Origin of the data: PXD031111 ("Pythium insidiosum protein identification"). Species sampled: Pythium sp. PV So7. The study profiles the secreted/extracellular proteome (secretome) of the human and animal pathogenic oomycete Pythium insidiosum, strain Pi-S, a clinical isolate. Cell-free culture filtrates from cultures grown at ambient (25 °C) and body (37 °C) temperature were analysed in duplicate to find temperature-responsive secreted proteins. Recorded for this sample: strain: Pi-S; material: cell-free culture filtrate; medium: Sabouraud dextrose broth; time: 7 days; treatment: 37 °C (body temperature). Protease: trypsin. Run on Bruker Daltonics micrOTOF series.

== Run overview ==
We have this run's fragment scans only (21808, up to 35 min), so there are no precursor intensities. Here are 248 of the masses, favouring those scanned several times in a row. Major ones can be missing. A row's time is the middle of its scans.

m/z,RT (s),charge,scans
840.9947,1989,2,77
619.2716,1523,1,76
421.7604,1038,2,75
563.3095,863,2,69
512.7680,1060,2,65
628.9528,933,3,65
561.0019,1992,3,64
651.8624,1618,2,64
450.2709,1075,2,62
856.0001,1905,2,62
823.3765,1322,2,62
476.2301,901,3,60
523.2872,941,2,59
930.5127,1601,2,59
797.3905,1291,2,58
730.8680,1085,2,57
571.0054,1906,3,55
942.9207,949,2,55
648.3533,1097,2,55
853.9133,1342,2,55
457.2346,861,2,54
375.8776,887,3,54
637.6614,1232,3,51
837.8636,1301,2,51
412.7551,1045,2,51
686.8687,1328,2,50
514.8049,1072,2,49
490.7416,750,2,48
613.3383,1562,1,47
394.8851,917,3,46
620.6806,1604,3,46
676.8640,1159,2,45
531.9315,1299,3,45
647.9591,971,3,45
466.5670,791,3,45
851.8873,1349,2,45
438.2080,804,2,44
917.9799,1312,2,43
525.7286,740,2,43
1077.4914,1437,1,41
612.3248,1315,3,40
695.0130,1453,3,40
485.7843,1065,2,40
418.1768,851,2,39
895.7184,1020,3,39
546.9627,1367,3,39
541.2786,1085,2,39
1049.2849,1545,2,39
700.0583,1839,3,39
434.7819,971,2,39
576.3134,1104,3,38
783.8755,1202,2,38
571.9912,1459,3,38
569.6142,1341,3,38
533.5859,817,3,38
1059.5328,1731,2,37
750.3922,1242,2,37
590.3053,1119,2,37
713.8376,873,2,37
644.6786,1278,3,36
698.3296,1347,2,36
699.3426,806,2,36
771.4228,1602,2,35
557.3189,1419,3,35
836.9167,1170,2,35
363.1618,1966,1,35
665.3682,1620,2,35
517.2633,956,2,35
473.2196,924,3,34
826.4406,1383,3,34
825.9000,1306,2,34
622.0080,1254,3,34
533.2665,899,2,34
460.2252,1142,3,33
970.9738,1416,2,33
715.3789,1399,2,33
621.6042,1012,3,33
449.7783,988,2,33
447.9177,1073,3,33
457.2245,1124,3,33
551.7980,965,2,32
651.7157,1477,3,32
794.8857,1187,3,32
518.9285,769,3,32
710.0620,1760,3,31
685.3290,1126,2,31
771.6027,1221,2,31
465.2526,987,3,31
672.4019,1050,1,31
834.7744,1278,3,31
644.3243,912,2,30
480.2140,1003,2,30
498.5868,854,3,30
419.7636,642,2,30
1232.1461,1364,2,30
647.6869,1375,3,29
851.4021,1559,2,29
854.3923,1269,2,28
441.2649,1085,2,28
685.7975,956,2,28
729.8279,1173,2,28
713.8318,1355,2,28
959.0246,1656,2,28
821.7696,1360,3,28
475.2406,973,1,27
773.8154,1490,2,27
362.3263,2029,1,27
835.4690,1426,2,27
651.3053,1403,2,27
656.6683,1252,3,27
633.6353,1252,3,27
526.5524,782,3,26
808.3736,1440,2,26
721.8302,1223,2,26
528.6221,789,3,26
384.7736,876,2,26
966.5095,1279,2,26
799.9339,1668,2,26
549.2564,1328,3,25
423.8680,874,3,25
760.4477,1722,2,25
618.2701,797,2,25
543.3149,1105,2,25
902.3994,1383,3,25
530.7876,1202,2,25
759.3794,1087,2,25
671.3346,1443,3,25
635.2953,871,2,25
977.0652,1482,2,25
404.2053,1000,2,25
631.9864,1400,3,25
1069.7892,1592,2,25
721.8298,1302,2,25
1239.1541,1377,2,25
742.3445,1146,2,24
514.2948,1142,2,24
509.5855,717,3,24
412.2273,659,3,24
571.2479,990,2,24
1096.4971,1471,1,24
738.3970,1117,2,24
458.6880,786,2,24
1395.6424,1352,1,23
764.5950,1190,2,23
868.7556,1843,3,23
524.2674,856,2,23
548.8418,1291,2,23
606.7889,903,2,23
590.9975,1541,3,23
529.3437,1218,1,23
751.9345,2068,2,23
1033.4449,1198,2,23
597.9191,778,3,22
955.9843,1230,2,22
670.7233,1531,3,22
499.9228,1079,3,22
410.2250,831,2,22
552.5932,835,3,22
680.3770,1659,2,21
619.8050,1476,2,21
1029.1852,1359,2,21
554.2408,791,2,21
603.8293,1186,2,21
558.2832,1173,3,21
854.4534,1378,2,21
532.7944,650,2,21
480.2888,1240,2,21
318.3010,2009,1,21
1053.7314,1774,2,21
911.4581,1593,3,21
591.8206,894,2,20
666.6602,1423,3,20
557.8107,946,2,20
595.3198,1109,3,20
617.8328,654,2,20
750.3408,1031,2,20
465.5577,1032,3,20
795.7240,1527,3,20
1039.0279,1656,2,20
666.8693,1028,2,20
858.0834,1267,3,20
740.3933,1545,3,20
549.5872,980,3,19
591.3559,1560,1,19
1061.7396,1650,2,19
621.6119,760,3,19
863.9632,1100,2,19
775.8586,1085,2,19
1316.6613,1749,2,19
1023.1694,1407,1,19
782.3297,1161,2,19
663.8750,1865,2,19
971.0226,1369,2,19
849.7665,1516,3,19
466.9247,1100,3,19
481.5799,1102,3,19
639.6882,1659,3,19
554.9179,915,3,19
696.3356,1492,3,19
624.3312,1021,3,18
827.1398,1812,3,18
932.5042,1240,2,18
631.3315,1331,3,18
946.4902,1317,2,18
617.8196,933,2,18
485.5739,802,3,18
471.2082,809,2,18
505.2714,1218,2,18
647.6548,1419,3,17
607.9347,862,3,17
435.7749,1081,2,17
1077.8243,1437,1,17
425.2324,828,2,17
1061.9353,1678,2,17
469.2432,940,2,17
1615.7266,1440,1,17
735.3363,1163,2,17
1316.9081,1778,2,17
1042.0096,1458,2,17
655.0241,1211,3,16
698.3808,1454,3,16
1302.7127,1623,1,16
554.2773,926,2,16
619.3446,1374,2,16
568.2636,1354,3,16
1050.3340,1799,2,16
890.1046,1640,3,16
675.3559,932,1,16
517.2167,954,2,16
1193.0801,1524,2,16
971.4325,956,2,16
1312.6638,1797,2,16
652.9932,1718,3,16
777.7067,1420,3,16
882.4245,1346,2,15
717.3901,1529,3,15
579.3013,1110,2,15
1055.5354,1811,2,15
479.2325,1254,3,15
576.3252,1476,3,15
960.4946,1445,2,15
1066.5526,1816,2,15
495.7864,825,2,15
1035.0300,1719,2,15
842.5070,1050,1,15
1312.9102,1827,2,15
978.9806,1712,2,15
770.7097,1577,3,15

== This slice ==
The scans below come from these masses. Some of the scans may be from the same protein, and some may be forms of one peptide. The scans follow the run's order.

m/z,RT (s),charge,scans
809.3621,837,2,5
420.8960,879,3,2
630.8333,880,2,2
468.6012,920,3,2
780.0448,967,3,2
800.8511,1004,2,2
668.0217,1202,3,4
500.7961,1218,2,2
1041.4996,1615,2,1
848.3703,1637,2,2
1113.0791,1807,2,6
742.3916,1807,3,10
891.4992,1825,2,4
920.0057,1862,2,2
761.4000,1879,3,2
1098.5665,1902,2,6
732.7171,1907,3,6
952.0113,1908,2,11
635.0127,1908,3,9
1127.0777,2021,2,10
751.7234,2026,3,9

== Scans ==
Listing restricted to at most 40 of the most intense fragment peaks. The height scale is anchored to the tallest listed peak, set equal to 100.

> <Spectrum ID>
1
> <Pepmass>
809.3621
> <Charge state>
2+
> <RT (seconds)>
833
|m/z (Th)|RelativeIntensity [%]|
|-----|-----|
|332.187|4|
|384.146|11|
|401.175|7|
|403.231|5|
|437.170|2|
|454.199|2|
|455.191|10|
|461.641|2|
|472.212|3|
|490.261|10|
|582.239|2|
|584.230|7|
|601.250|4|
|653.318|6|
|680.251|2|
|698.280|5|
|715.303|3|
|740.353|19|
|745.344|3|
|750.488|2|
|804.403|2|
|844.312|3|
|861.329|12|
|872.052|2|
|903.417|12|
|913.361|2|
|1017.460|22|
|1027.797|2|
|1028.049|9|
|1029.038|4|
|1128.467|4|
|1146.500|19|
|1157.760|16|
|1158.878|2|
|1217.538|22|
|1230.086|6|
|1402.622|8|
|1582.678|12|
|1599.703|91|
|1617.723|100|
What each peak is: 332.187: y3; 384.146: b4-NH3; 401.175: b4; 403.231: y4; 454.199: b5-H2O; 455.191: b5-NH3; 472.212: b5; 490.261: y5; 584.230: b6-NH3; 601.250: b6; 653.318: y6; 698.280: b7-NH3; 715.303: b7; 740.353: y7; 861.329: b8-NH3; 903.417: y8; 1017.460: y9; 1128.467: b10; 1146.500: y10; 1217.538: y11; 1402.622: y13
Matches:
1. QSGQAENYSYSAANK, confident, 99%
From: Cytochrome c domain-containing protein (P43SY_006607, A0AAD5Q591, Pythium insidiosum)

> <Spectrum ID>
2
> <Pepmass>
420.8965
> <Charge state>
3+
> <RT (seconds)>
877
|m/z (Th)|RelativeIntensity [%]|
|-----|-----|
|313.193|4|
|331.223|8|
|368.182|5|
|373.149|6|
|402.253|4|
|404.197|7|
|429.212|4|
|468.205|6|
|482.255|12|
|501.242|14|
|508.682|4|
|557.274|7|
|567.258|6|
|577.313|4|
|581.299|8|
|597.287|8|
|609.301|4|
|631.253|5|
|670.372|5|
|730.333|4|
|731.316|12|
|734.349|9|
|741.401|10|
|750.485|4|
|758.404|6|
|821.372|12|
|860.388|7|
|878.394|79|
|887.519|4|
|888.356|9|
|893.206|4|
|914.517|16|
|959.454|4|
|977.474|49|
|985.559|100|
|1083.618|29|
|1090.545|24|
What each peak is: 482.255: y4; 581.299: y11 2+; 597.287: y5; 734.349: y6; 821.372: y7; 860.388: y8-H2O; 878.394: y8; 959.454: y9-H2O; 977.474: y9; 1090.545: y10
Matches:
1. VAIVGSHDAYTK, confident, 99%
From: Thioredoxin domain-containing protein (P43SY_003096, A0AAD5QEF7, Pythium insidiosum)

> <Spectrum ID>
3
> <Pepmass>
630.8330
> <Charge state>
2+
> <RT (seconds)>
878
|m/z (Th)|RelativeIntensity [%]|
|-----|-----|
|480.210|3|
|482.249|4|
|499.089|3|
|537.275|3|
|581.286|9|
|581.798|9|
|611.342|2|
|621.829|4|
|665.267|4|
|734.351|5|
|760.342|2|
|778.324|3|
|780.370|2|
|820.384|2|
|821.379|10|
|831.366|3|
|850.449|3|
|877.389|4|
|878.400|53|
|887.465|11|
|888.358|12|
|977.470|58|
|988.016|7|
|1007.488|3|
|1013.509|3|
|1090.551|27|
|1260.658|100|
Same neutral mass as scan 2, in a different charge state and at about the same time. The peaks in common include that scan's y6, y7, y8, y9 and y10.
What each peak is: 537.275: y10-NH3 2+; 621.829: precursor-H2O 2+; 734.351: y6; 821.379: y7; 850.449: b9; 878.400: y8; 977.470: y9; 1013.509: b10; 1090.551: y10; 1260.658: precursor
Matches:
1. VAIVGSHDAYTK, confident, 99%
From: Thioredoxin domain-containing protein (P43SY_003096, A0AAD5QEF7, Pythium insidiosum)

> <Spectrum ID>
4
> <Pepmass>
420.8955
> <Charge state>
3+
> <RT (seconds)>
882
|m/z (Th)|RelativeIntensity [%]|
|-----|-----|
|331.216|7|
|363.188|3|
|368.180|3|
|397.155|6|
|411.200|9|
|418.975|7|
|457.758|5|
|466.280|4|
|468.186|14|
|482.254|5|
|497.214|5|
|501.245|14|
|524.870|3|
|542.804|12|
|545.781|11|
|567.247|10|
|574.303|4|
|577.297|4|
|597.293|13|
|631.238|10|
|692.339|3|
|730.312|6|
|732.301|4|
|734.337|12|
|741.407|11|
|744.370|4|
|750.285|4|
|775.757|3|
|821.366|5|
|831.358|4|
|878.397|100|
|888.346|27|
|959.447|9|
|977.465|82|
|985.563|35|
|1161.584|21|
The same precursor as scan 2 and at about the same time. Recurring here: that scan's y4, y5, y6, y7, y8 and y9.
What each peak is: 411.200: y7 2+; 482.254: y4; 545.781: y10 2+; 597.293: y5; 734.337: y6; 821.366: y7; 878.397: y8; 959.447: y9-H2O; 977.465: y9; 1161.584: y11
Matches:
1. VAIVGSHDAYTK, confident, 99%
From: Thioredoxin domain-containing protein (P43SY_003096, A0AAD5QEF7, Pythium insidiosum)

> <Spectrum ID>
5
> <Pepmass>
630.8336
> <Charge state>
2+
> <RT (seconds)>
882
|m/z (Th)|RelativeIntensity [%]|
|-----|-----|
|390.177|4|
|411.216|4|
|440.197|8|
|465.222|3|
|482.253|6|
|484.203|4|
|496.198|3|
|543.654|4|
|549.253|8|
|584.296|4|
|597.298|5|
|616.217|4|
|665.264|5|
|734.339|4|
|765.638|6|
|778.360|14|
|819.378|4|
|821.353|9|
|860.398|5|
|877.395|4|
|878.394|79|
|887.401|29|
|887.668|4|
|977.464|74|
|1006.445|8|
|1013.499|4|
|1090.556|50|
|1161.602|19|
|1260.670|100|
The same precursor as scan 3 and at about the same time. Recurring here: that scan's b10, y6, y8, y9 and y10.
What each peak is: 411.216: y3; 482.253: y4; 597.298: y5; 734.339: y6; 860.398: y8-H2O; 878.394: y8; 977.464: y9; 1013.499: b10; 1090.556: y10; 1161.602: y11
Matches:
1. VAIVGSHDAYTK, confident, 99%
From: Thioredoxin domain-containing protein (P43SY_003096, A0AAD5QEF7, Pythium insidiosum)

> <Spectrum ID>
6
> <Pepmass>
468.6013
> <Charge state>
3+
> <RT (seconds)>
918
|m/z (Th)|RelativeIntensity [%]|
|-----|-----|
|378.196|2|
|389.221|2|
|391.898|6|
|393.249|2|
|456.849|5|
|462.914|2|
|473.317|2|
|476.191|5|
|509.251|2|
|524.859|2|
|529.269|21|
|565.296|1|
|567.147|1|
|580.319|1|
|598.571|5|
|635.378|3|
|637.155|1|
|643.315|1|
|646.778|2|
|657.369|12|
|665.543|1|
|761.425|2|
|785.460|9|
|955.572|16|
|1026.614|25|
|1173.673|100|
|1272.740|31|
What each peak is: 389.221: internal FAGL; 391.898: y10 3+; 529.269: y4; 657.369: y5; 785.460: y6; 955.572: y8; 1026.614: y9; 1173.673: y10; 1272.740: y11
Matches:
1. MVFAGLKKPQER, confident, 99%
From: Cytochrome c domain-containing protein (P43SY_006607, A0AAD5Q591, Pythium insidiosum)

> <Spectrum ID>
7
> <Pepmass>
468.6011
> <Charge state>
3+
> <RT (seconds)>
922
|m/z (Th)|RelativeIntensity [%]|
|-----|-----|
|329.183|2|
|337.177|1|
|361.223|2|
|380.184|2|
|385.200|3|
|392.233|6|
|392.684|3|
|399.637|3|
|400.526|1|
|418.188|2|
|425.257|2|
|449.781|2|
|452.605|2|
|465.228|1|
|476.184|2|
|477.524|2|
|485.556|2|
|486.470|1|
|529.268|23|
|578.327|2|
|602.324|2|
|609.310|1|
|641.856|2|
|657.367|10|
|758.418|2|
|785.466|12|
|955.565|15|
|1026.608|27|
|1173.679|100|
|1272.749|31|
Same precursor as scan 6 and at about the same time. The peaks in common include scan 6's y4, y5, y6, y8, y9, y10 and y11.
What each peak is: 329.183: y5 2+; 449.781: y7 2+; 529.268: y4; 578.327: y10-H2O 2+; 657.367: y5; 785.466: y6; 955.565: y8; 1026.608: y9; 1173.679: y10; 1272.749: y11
Matches:
1. MVFAGLKKPQER, confident, 99%
From: Cytochrome c domain-containing protein (P43SY_006607, A0AAD5Q591, Pythium insidiosum)

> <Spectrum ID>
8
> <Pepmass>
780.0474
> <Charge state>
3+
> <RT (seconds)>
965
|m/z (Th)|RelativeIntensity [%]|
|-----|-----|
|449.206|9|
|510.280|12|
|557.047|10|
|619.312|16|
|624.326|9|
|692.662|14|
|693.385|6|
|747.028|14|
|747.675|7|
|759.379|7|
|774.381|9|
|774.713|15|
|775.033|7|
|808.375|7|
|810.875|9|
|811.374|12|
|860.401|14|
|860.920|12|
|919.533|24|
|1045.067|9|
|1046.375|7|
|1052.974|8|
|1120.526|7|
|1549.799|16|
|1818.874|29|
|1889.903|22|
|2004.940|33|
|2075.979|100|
What each peak is: none made
Matches: unknown

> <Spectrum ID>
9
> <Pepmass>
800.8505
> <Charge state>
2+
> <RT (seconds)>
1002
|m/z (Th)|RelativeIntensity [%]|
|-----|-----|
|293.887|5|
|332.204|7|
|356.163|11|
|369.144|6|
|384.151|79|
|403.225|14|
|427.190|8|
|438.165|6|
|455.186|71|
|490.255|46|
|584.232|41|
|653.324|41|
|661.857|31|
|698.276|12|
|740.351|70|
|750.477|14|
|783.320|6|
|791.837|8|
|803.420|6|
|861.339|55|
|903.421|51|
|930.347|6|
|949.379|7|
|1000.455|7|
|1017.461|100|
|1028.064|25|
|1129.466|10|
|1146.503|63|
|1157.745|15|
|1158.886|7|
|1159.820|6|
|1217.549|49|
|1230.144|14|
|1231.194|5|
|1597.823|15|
Relative to scan 1, the neutral mass is about 17.02 Da lighter. The peaks in common include that scan's y4, y5, y6, y7, y8, y9, y10 and y11. Shifted by that mass: that scan's b4 to 384.151, b5 to 455.186, b6 to 584.232, b7 to 698.276.
What each peak is: 384.151: b4; 403.225: y4; 427.190: a5; 438.165: b5-NH3; 455.186: b5; 490.255: y5; 584.232: b6; 653.324: y6; 698.276: b7; 740.351: y7; 791.837: precursor-H2O 2+; 861.339: b8; 903.421: y8; 930.347: b9-H2O; 1000.455: y9-NH3; 1017.461: y9; 1129.466: y10-NH3; 1146.503: y10; 1217.549: y11
Matches:
1. (-17.03)-QSGQAENYSYSAANK, confident, 99%
From: Cytochrome c domain-containing protein (P43SY_006607, A0AAD5Q591, Pythium insidiosum)

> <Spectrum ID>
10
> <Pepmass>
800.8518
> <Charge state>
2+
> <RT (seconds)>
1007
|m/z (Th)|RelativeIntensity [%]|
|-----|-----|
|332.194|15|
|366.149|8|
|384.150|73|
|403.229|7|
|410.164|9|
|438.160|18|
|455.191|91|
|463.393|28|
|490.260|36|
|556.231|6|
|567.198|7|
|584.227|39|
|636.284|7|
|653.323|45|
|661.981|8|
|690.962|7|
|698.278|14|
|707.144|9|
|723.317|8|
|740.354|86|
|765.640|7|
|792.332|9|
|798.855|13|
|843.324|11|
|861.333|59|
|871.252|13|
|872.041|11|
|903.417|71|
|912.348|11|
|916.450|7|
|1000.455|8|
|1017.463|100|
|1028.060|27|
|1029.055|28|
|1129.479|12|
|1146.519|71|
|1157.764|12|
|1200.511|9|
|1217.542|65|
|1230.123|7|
The same precursor as scan 9 and at about the same time. Shared peaks include that scan's b8, y4, y5, y6, y7, y8, y9 and y11.
What each peak is: 332.194: y3; 384.150: b4; 403.229: y4; 438.160: b5-NH3; 455.191: b5; 490.260: y5; 556.231: a6; 567.198: b6-NH3; 584.227: b6; 653.323: y6; 698.278: b7; 740.354: y7; 792.332: precursor-NH3 2+; 843.324: b8-H2O; 861.333: b8; 903.417: y8; 1017.463: y9; 1129.479: y10-NH3; 1200.511: y11-NH3; 1217.542: y11
Matches:
1. (-17.03)-QSGQAENYSYSAANK, confident, 99%
From: Cytochrome c domain-containing protein (P43SY_006607, A0AAD5Q591, Pythium insidiosum)

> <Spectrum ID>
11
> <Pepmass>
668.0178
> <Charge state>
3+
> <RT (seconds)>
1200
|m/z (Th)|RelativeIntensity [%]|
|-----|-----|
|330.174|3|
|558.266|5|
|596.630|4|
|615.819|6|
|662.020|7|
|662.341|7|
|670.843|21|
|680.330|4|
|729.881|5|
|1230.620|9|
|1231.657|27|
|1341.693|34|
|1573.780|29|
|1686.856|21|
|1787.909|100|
What each peak is: 615.819: y11 2+; 662.020: precursor-H2O 3+; 662.341: precursor-NH3 3+; 680.330: y12 2+; 729.881: y13 2+; 1230.620: y11; 1573.780: y14; 1686.856: y15; 1787.909: y16
Matches:
1. TITLDVEPSDSIDNVKQK, probable, 90%
From: Ubiquitin-like domain-containing protein (Poli38472_006729, A0A8K1C5A6, Pythium oligandrum)

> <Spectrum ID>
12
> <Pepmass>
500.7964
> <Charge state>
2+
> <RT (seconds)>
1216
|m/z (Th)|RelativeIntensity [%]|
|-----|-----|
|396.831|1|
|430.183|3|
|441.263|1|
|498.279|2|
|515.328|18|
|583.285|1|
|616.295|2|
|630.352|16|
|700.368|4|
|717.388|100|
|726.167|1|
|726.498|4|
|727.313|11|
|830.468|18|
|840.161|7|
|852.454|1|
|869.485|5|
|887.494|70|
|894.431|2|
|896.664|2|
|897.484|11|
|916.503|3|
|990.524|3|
What each peak is: 515.328: y4; 630.352: y5; 700.368: y6-NH3; 717.388: y6; 830.468: y7; 869.485: y8-H2O; 887.494: y8
Matches:
1. LGISDNLIR, confident, 99%
From: cystathionine gamma-lyase (P43SY_007572, A0AAD5LJL1, Pythium insidiosum)

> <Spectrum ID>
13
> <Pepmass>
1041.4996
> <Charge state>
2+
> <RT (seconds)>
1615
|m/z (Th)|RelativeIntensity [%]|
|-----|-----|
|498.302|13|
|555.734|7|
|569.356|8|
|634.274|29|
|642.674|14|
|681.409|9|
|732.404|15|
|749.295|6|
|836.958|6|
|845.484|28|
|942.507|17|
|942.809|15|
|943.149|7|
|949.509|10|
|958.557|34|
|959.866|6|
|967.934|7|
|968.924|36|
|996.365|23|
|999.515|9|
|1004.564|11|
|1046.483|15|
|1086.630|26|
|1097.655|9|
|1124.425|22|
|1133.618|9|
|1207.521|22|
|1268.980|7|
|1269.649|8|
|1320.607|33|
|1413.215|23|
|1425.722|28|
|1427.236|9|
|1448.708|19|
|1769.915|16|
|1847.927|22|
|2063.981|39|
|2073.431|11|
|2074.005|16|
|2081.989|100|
What each peak is: 498.302: b4; 634.274: y6; 732.404: b6; 749.295: y7; 845.484: b7; 958.557: b8; 996.365: y9; 1086.630: b9; 1124.425: y10; 1448.708: b12; 1847.927: b16; 2081.989: precursor
Matches:
1. RDLIAYLIQSC(+57.02)DPSNTSE, probable, 90%
From: Cytochrome c domain-containing protein (P43SY_006607, A0AAD5Q591, Pythium insidiosum)

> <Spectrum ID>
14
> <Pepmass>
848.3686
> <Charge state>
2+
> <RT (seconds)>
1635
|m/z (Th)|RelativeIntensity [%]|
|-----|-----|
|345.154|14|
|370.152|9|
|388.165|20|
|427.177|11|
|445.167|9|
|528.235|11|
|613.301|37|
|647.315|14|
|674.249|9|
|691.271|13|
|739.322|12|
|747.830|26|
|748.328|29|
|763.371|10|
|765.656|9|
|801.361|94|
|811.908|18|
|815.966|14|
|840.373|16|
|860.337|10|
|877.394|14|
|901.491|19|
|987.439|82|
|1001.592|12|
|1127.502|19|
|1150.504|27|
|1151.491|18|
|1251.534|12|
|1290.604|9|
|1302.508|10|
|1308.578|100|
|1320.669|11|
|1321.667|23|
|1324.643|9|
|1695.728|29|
What each peak is: 345.154: internal WGT; 370.152: b3-H2O; 388.165: b3; 427.177: b4-H2O; 613.301: y5; 739.322: y12-NH3 2+; 747.830: y12 2+; 748.328: y12 2+ M+1; 801.361: y7; 987.439: y8; 1150.504: y9; 1251.534: y10; 1308.578: y11; 1695.728: precursor
Matches:
1. NSWGTYWGMN(+0.98)GFFK, probable, 90%
From: Peptidase C1A papain C-terminal domain-containing protein (P43SY_003008, A0AAD5Q7I7, Pythium insidiosum)

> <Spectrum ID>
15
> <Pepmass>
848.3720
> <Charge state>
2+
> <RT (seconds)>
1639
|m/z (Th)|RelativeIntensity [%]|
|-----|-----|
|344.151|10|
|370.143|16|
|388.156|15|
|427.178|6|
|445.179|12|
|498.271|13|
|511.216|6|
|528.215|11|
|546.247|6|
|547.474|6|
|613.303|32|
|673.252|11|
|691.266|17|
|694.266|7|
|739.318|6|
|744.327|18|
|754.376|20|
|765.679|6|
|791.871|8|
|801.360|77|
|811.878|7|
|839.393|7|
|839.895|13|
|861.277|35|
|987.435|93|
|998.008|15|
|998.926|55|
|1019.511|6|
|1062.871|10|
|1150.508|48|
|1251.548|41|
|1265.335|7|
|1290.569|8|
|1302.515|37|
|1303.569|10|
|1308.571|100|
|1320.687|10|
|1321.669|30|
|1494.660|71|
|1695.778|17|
Same precursor as scan 14 and at about the same time. Shared peaks include that scan's b3, y5, y7, y8, y9, y10 and y11.
What each peak is: 388.156: b3; 427.178: b4-H2O; 445.179: b4; 498.271: y4; 528.215: b5-H2O; 613.303: y5; 739.318: y12-NH3 2+; 744.327: y6; 801.360: y7; 987.435: y8; 1150.508: y9; 1251.548: y10; 1290.569: y11-H2O; 1308.571: y11; 1494.660: y12
Matches:
1. NSWGTYWGMN(+0.98)GFFK, confident, 99%
From: Peptidase C1A papain C-terminal domain-containing protein (P43SY_003008, A0AAD5Q7I7, Pythium insidiosum)

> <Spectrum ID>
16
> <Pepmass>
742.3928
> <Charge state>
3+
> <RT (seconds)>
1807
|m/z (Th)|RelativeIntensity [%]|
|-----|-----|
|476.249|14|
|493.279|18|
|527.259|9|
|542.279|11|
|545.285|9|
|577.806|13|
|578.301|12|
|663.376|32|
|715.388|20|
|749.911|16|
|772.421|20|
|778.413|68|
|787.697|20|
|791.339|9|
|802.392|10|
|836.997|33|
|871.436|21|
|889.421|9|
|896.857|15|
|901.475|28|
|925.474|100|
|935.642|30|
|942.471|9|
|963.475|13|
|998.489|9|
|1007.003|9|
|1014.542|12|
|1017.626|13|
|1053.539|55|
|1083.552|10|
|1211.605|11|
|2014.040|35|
What each peak is: 476.249: y4-NH3; 493.279: y4; 663.376: y6; 772.421: b7; 778.413: y7; 901.475: b8; 925.474: y8; 963.475: y17 2+; 998.489: y18-NH3 2+; 1007.003: y18 2+; 1014.542: b9; 1053.539: y9; 1083.552: b10-H2O; 1211.605: y11
Matches:
1. VISPIFDELSAQFDGIQFAK, confident, 99%
From: Thioredoxin domain-containing protein (P43SY_003096, A0AAD5QEF7, Pythium insidiosum)

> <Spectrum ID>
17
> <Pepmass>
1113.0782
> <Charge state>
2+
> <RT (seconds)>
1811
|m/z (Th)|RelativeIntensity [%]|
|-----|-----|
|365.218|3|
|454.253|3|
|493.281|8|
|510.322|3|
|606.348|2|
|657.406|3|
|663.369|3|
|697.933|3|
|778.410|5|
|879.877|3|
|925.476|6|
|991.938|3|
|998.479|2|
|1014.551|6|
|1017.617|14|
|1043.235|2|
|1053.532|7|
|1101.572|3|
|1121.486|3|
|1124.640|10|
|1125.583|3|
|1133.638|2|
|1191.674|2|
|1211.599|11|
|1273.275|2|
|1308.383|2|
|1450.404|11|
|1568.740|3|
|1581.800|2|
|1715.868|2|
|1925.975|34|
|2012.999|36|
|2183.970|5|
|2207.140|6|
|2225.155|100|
The same neutral mass as scan 16, at another charge and at about the same time. The peaks in common include that scan's b9, y4, y7, y8, y9 and y11.
What each peak is: 365.218: y3; 493.281: y4; 510.322: b5; 657.406: b6; 778.410: y7; 925.476: y8; 998.479: y18-NH3 2+; 1014.551: b9; 1053.532: y9; 1101.572: b10; 1211.599: y11; 1568.740: y14; 1715.868: b16-NH3; 1925.975: y17; 2012.999: y18; 2225.155: precursor
Matches:
1. VISPIFDELSAQFDGIQFAK, confident, 99%
From: Thioredoxin domain-containing protein (P43SY_003096, A0AAD5QEF7, Pythium insidiosum)

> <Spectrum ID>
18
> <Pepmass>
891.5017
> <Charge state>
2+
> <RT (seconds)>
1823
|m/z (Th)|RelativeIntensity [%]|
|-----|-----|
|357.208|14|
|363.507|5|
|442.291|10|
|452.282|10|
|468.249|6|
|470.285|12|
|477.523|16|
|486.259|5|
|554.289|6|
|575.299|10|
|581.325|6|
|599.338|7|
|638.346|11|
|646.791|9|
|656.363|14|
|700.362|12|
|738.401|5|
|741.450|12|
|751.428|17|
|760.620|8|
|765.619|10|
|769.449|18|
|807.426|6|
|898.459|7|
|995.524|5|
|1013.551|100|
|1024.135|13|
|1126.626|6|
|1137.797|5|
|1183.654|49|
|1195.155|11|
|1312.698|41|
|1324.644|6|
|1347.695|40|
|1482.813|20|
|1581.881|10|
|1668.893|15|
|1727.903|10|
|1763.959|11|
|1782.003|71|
What each peak is: 357.208: b4; 452.282: b5-H2O; 486.259: y4-H2O; 575.299: y5; 581.325: b6-H2O; 599.338: b6; 638.346: b7-H2O; 656.363: b7; 741.450: a8; 751.428: b8-H2O; 769.449: b8; 995.524: y9-H2O; 1013.551: y9; 1126.626: y10; 1183.654: y11; 1312.698: y12; 1482.813: y14; 1581.881: y15; 1668.893: y16
Matches:
1. LSVGIEGLPDIIADLEK, confident, 99%
From: cystathionine gamma-lyase (P43SY_007572, A0AAD5LJL1, Pythium insidiosum)

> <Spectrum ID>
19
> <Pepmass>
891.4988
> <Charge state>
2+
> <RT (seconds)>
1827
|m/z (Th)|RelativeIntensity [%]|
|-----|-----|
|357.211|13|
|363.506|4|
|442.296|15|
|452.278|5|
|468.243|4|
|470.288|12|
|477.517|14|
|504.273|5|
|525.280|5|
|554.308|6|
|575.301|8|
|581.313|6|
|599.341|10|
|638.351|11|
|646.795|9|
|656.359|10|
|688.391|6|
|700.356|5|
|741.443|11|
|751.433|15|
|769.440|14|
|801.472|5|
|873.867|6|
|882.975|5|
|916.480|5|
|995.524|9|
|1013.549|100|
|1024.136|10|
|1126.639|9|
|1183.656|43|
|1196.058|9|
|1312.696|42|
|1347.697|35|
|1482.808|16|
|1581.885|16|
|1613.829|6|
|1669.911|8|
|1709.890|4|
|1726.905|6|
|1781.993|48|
The same precursor as scan 18 and at about the same time. The peaks in common include scan 18's b8, y5, y9, y10, y11, y12, y14 and y15.
What each peak is: 357.211: b4; 470.288: b5; 504.273: y4; 575.301: y5; 599.341: b6; 638.351: b7-H2O; 656.359: b7; 688.391: y6; 751.433: b8-H2O; 769.440: b8; 801.472: y7; 882.975: precursor-NH3 2+; 995.524: y9-H2O; 1013.549: y9; 1126.639: y10; 1183.656: y11; 1312.696: y12; 1482.808: y14; 1581.885: y15; 1781.993: precursor
Matches:
1. LSVGIEGLPDIIADLEK, confident, 99%
From: cystathionine gamma-lyase (P43SY_007572, A0AAD5LJL1, Pythium insidiosum)

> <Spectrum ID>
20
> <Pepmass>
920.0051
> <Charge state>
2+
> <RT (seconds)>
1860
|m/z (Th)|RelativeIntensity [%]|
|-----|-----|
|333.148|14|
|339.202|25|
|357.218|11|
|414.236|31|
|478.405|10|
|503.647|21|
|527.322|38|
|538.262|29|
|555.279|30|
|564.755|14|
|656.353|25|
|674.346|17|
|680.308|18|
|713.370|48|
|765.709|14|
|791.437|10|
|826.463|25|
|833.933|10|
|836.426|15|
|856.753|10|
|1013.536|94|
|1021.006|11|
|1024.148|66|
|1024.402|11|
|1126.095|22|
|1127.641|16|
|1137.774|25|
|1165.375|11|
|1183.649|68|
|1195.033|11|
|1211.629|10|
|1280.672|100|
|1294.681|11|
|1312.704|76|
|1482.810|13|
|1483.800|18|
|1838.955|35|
What each peak is: 339.202: b3-H2O; 357.218: b3; 414.236: b4; 527.322: b5; 656.353: b6; 713.370: b7; 791.437: y15 2+; 826.463: b8; 1013.536: y9; 1183.649: y11; 1294.681: y12-H2O; 1312.704: y12; 1482.810: y14
Matches:
1. (+57.02)-LSVGIEGLPDIIADLEK, possible, 40%
From: cystathionine gamma-lyase (P43SY_007572, A0AAD5LJL1, Pythium insidiosum), if the peptide is right

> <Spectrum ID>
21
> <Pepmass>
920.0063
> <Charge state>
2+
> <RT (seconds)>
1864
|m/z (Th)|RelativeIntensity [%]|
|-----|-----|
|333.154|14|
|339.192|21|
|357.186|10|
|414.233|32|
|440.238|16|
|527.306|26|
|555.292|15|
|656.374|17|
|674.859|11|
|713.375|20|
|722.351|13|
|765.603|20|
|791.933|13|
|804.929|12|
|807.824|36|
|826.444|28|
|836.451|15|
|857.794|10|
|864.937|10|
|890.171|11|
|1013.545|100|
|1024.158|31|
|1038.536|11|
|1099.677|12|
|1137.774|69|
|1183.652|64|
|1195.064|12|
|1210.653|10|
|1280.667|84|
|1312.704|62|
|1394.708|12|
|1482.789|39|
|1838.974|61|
What each peak is: 414.233: b4; 527.306: b5; 656.374: b6; 713.375: b7; 826.444: y16-NH3 2+; 1013.545: y9; 1038.536: b10; 1183.652: y11; 1312.704: y12; 1482.789: y14
Matches:
1. (+57.02)-LSVGIEGLPDIIADLEK, possible, 40%
From: cystathionine gamma-lyase (P43SY_007572, A0AAD5LJL1, Pythium insidiosum), if the peptide is right

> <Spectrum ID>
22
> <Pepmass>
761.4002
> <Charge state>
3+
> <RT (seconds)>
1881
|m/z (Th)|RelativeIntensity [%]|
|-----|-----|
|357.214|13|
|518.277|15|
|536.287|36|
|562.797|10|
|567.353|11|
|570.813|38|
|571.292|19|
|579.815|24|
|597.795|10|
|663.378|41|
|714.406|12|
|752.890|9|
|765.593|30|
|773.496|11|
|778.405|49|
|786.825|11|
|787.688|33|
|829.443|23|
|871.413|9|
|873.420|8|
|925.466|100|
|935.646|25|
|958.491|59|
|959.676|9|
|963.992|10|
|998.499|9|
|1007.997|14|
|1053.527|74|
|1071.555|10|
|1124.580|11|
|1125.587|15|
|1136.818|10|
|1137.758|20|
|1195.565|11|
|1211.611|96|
Against scan 16, the neutral mass is about 57.02 Da heavier. Recurring here: that scan's y6, y7, y8, y9 and y11. Moved by the same mass: that scan's b7 to 829.443, b8 to 958.491, b9 to 1071.555.
What each peak is: 357.214: b3; 562.797: y10 2+; 567.353: b5; 597.795: y11-NH3 2+; 663.378: y6; 714.406: b6; 778.405: y7; 829.443: b7; 925.466: y8; 958.491: b8; 998.499: y18-NH3 2+; 1053.527: y9; 1071.555: b9; 1124.580: y10; 1125.587: y10 M+1; 1211.611: y11
Matches:
1. (+57.02)-VISPIFDELSAQFDGIQFAK, possible, 60%
From: Thioredoxin domain-containing protein (P43SY_003096, A0AAD5QEF7, Pythium insidiosum), if the peptide is right

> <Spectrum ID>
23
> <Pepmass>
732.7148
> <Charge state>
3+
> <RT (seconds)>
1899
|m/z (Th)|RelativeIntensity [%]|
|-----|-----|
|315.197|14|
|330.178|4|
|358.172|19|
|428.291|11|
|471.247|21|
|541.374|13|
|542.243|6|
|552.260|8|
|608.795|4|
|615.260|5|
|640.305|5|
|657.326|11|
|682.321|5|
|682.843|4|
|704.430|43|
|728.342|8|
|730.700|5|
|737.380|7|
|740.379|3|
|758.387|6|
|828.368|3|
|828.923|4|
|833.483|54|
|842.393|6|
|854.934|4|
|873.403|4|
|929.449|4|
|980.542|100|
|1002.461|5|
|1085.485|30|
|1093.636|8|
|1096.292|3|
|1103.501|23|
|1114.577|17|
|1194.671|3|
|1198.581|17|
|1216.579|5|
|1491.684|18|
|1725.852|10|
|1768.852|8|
What each peak is: 315.197: y3; 330.178: a4; 358.172: b4; 428.291: y4; 471.247: b5; 541.374: y5; 640.305: b6-NH3; 657.326: b6; 704.430: y6; 740.379: b7-H2O; 758.387: b7; 833.483: y7; 854.934: y14-NH3 2+; 873.403: b8; 980.542: y8; 1002.461: b9; 1085.485: b10-H2O; 1093.636: y9; 1103.501: b10; 1194.671: y10; 1198.581: b11-H2O; 1216.579: b11; 1725.852: y14; 1768.852: b15
Matches:
1. NSGVIWTDETLFEYLLAPK, probable, 90%
2. NSGVIWTEDTLFEYLLAPK, unlikely, 5%
More than one sequence is compatible with the scan.
From: Cytochrome c domain-containing protein (P43SY_006607, A0AAD5Q591, Pythium insidiosum)

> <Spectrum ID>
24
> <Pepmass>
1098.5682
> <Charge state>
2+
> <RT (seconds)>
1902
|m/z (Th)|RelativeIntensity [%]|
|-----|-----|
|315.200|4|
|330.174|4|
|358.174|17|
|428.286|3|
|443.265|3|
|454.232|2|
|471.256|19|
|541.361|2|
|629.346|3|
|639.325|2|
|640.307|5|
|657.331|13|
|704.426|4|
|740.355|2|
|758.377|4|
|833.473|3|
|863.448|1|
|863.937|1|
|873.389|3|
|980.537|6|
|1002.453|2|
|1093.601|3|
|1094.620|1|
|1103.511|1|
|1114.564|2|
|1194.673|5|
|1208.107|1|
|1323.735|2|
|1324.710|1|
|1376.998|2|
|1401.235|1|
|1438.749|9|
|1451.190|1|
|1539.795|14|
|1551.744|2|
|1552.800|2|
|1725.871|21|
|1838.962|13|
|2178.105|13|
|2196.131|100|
Same neutral mass as scan 23, in a different charge state and at about the same time. Recurring here: that scan's y3, y4, y5, y6, y7, y8, y10 and y14.
What each peak is: 315.200: y3; 330.174: a4; 358.174: b4; 428.286: y4; 454.232: b5-NH3; 471.256: b5; 541.361: y5; 639.325: b6-H2O; 640.307: b6-NH3; 657.331: b6; 704.426: y6; 758.377: b7; 833.473: y7; 863.448: y14 2+; 980.537: y8; 1002.453: b9; 1103.511: b10; 1194.673: y10; 1323.735: y11; 1438.749: y12; 1539.795: y13; 1725.871: y14; 1838.962: y15; 2196.131: precursor
Matches:
1. NSGVIWTDETLFEYLLAPK, probable, 90%
2. NSGVIWTEDTLFEYLLAPK, unlikely, 5%
More than one sequence is compatible with the scan.
From: Cytochrome c domain-containing protein (P43SY_006607, A0AAD5Q591, Pythium insidiosum)

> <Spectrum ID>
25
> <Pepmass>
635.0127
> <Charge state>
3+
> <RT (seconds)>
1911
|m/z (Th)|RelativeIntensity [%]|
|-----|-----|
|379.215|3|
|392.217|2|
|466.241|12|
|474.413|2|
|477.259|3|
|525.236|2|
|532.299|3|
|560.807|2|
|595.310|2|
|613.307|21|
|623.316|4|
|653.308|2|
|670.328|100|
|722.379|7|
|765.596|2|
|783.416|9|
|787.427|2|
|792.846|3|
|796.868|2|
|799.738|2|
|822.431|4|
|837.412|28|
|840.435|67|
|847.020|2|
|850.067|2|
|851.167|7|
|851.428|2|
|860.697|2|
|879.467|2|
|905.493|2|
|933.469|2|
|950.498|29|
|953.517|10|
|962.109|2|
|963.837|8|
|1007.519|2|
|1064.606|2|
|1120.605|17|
What each peak is: 379.215: y3; 392.217: y7 2+; 466.241: y4; 477.259: y9 2+; 525.236: internal YFVD; 613.307: y5; 623.316: b5; 653.308: y6-NH3; 670.328: y6; 722.379: b6; 783.416: y7; 822.431: y8-H2O; 837.412: b7; 840.435: y8; 851.428: y15-NH3 2+; 933.469: b8-NH3; 950.498: b8; 953.517: y9; 1120.605: b10
Matches:
1. IAQYFVDLLGIGFSGFR, confident, 99%
From: Alpha-amylase (Poli38472_009036, A0A8K1CJT6, Pythium oligandrum)

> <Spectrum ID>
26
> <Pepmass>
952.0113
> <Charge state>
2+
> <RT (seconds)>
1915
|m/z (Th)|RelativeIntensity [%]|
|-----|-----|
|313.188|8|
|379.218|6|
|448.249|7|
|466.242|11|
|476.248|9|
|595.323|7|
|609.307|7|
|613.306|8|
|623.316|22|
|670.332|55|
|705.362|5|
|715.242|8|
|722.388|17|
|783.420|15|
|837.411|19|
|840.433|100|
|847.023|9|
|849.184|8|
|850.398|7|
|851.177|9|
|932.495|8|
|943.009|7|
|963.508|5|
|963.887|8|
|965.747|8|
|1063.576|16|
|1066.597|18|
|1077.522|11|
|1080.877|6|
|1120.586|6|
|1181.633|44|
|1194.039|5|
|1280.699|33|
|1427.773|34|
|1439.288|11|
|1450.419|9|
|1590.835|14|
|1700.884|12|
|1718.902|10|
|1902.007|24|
Same neutral mass as scan 25, in a different charge state and at about the same time. Recurring here: scan 25's b6, b7, b10, y4, y5, y6, y7 and y8.
What each peak is: 313.188: b3; 466.242: y4; 476.248: b4; 595.323: a5; 613.306: y5; 623.316: b5; 670.332: y6; 705.362: b6-NH3; 722.388: b6; 783.420: y7; 837.411: b7; 840.433: y8; 932.495: b8-H2O; 943.009: precursor-H2O 2+; 1063.576: b9; 1066.597: y10; 1120.586: b10; 1181.633: y11; 1280.699: y12; 1427.773: y13; 1590.835: y14; 1700.884: y15-H2O; 1718.902: y15
Matches:
1. IAQYFVDLLGIGFSGFR, confident, 99%
From: Alpha-amylase (Poli38472_009036, A0A8K1CJT6, Pythium oligandrum)

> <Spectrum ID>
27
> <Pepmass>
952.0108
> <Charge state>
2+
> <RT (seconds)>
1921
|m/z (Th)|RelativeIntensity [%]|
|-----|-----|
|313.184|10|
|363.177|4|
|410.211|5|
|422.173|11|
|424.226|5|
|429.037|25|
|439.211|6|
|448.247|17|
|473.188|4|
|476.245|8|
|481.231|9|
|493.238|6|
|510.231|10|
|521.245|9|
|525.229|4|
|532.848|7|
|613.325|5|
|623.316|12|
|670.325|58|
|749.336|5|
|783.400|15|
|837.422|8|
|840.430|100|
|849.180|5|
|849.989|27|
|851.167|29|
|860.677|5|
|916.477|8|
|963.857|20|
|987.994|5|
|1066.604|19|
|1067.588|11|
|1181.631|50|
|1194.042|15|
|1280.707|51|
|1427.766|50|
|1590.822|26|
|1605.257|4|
The same precursor as scan 26 and at about the same time. Shared peaks include scan 26's b7, y6, y8, y10, y11, y12, y13 and y14.
What each peak is: 313.184: b3; 476.245: b4; 510.231: internal AQYF; 525.229: internal YFVD; 623.316: b5; 670.325: y6; 783.400: y7; 837.422: b7; 840.430: y8; 1066.604: y10; 1181.631: y11; 1280.707: y12; 1427.766: y13; 1590.822: y14
Matches:
1. IAQYFVDLLGIGFSGFR, confident, 99%
From: Alpha-amylase (Poli38472_009036, A0A8K1CJT6, Pythium oligandrum)

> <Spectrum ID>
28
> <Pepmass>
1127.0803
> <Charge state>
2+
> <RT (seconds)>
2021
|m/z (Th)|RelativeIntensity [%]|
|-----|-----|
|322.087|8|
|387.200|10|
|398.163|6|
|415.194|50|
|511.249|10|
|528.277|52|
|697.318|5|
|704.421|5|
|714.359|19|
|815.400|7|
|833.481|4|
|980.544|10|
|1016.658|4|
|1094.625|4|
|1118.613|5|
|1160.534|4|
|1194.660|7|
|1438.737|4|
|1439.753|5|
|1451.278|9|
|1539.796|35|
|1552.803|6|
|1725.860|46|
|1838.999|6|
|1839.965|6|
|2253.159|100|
Against scan 23, the neutral mass is about 57.02 Da heavier. Shared peaks include scan 23's y6, y7, y8, y10 and y14. Moved by the same mass: scan 23's b4 to 415.194, b5 to 528.277, b6 to 714.359, b7 to 815.400, b10 to 1160.534.
What each peak is: 387.200: a4; 398.163: b4-NH3; 415.194: b4; 511.249: b5-NH3; 528.277: b5; 697.318: b6-NH3; 704.421: y6; 714.359: b6; 815.400: b7; 833.481: y7; 980.544: y8; 1160.534: b10; 1194.660: y10; 1438.737: y12; 1539.796: y13; 1725.860: y14
Matches:
1. (+57.02)-NSGVIWTDETLFEYLLAPK, likely, 65%
From: Cytochrome c domain-containing protein (P43SY_006607, A0AAD5Q591, Pythium insidiosum), if the peptide is right

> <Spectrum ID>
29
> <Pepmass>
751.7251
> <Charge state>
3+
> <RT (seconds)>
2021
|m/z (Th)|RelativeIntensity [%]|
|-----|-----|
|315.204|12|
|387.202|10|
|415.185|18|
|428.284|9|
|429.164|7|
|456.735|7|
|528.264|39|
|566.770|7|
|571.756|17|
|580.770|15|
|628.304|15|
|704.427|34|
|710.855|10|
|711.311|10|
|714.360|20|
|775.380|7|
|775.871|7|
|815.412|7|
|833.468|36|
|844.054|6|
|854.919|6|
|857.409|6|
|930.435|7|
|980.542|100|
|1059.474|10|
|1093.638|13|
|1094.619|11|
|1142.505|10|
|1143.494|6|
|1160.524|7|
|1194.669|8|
Against scan 23, this peptide measures about 57.03 Da heavier. Recurring here: scan 23's y3, y4, y6, y7, y8, y9 and y10. Shifted by that mass: that scan's b6 to 714.360, b7 to 815.412, b8 to 930.435, b9 to 1059.474, b10 to 1160.524.
What each peak is: 315.204: y3; 387.202: a4; 415.185: b4; 428.284: y4; 704.427: y6; 714.360: b6; 815.412: b7; 833.468: y7; 854.919: y14-NH3 2+; 930.435: b8; 980.542: y8; 1059.474: b9; 1093.638: y9; 1142.505: b10-H2O; 1143.494: b10-NH3; 1160.524: b10; 1194.669: y10
Matches:
1. (+57.02)-NSGVIWTDETLFEYLLAPK, possible, 55%
From: Cytochrome c domain-containing protein (P43SY_006607, A0AAD5Q591, Pythium insidiosum), if the peptide is right

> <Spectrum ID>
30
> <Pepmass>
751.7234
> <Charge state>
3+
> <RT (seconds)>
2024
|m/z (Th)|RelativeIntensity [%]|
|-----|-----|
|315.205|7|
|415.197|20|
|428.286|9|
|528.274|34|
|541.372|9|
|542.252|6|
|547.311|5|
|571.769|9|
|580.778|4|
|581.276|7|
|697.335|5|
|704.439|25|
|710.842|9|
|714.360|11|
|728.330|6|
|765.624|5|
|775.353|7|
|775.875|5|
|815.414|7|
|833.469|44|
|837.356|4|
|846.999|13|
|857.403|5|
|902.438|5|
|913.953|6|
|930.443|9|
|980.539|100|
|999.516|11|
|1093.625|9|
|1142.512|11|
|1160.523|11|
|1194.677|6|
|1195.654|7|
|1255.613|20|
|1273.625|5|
Relative to scan 23, the neutral mass is about 57.03 Da heavier. The peaks in common include that scan's y3, y4, y5, y6, y7, y8, y9 and y10. Moved by the same mass: scan 23's b4 to 415.197, b5 to 528.274, b6 to 714.360, b7 to 815.414, b8 to 930.443.
What each peak is: 315.205: y3; 415.197: b4; 428.286: y4; 528.274: b5; 541.372: y5; 547.311: y9 2+; 697.335: b6-NH3; 704.439: y6; 714.360: b6; 815.414: b7; 833.469: y7; 902.438: a8; 930.443: b8; 980.539: y8; 1093.625: y9; 1142.512: b10-H2O; 1160.523: b10; 1194.677: y10; 1255.613: b11-H2O; 1273.625: b11
Matches:
1. (+57.02)-NSGVIWTDETLFEYLLAPK, possible, 60%
From: Cytochrome c domain-containing protein (P43SY_006607, A0AAD5Q591, Pythium insidiosum), if the peptide is right

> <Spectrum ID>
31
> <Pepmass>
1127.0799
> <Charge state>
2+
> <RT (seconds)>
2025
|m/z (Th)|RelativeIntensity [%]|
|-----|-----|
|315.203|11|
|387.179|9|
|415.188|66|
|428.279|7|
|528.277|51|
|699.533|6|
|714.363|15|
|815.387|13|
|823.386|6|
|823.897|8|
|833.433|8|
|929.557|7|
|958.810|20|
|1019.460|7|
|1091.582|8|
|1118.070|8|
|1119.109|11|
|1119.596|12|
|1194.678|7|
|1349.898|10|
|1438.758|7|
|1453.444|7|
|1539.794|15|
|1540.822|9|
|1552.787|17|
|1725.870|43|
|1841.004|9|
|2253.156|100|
What each peak is: 315.203: y3; 415.188: b4; 528.277: b5; 714.363: b6; 1118.070: precursor-H2O 2+; 1194.678: y10; 1438.758: y12; 1539.794: y13; 1725.870: y14; 2253.156: precursor
Matches:
1. (+57.02)-NSGVIWTDETLFEYLLAPK, possible, 40%
From: Cytochrome c domain-containing protein (P43SY_006607, A0AAD5Q591, Pythium insidiosum), if the peptide is right

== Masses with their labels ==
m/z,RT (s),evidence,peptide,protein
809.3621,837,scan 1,QSGQAENYSYSAANK,Cytochrome c domain-containing protein (A0AAD5Q591)
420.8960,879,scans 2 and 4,VAIVGSHDAYTK,Thioredoxin domain-containing protein (A0AAD5QEF7)
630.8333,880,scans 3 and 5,VAIVGSHDAYTK,Thioredoxin domain-containing protein (A0AAD5QEF7)
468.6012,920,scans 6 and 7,MVFAGLKKPQER,Cytochrome c domain-containing protein (A0AAD5Q591)
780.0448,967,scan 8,unknown,-
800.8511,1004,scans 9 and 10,(-17.03)-QSGQAENYSYSAANK,Cytochrome c domain-containing protein (A0AAD5Q591)
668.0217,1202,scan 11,TITLDVEPSDSIDNVKQK,Ubiquitin-like domain-containing protein (A0A8K1C5A6)
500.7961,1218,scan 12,LGISDNLIR,cystathionine gamma-lyase (A0AAD5LJL1)
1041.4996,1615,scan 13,RDLIAYLIQSC(+57.02)DPSNTSE,Cytochrome c domain-containing protein (A0AAD5Q591)
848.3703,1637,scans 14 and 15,NSWGTYWGMN(+0.98)GFFK,Peptidase C1A papain C-terminal domain-containing protein (A0AAD5Q7I7)
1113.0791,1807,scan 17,VISPIFDELSAQFDGIQFAK,Thioredoxin domain-containing protein (A0AAD5QEF7)
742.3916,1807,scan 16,VISPIFDELSAQFDGIQFAK,Thioredoxin domain-containing protein (A0AAD5QEF7)
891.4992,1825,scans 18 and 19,LSVGIEGLPDIIADLEK,cystathionine gamma-lyase (A0AAD5LJL1)
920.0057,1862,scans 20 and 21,(+57.02)-LSVGIEGLPDIIADLEK (only a guess),"cystathionine gamma-lyase (A0AAD5LJL1), if the peptide is right"
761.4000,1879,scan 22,(+57.02)-VISPIFDELSAQFDGIQFAK (uncertain),"Thioredoxin domain-containing protein (A0AAD5QEF7), if the peptide is right"
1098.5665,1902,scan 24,NSGVIWTDETLFEYLLAPK,Cytochrome c domain-containing protein (A0AAD5Q591)
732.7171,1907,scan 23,NSGVIWTDETLFEYLLAPK,Cytochrome c domain-containing protein (A0AAD5Q591)
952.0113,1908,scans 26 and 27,IAQYFVDLLGIGFSGFR,Alpha-amylase (A0A8K1CJT6)
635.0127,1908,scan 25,IAQYFVDLLGIGFSGFR,Alpha-amylase (A0A8K1CJT6)
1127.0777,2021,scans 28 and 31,(+57.02)-NSGVIWTDETLFEYLLAPK (uncertain),"Cytochrome c domain-containing protein (A0AAD5Q591), if the peptide is right"
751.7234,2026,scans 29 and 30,(+57.02)-NSGVIWTDETLFEYLLAPK (uncertain),"Cytochrome c domain-containing protein (A0AAD5Q591), if the peptide is right"

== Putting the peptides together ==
- Scans 1, 6, 7, 9, 10, 13, 23 and 24: 4 peptides of Cytochrome c domain-containing protein (P43SY_006607, A0AAD5Q591, Pythium insidiosum). These scans cover residues 46-79 and 87-116 of its 116 residues. Scans 28, 29, 30 and 31 may belong here too.
- Scans 2, 3, 4, 5, 16 and 17: 2 peptides of Thioredoxin domain-containing protein (P43SY_003096, A0AAD5QEF7, Pythium insidiosum). These scans cover residues 28-39 and 63-82 of its 159 residues. Scan 22 may belong here too.
- Scans 12, 18 and 19: 2 peptides of cystathionine gamma-lyase (P43SY_007572, A0AAD5LJL1, Pythium insidiosum). These scans cover residues 371-396 of its 404 residues. Scans 20 and 21 may belong here too.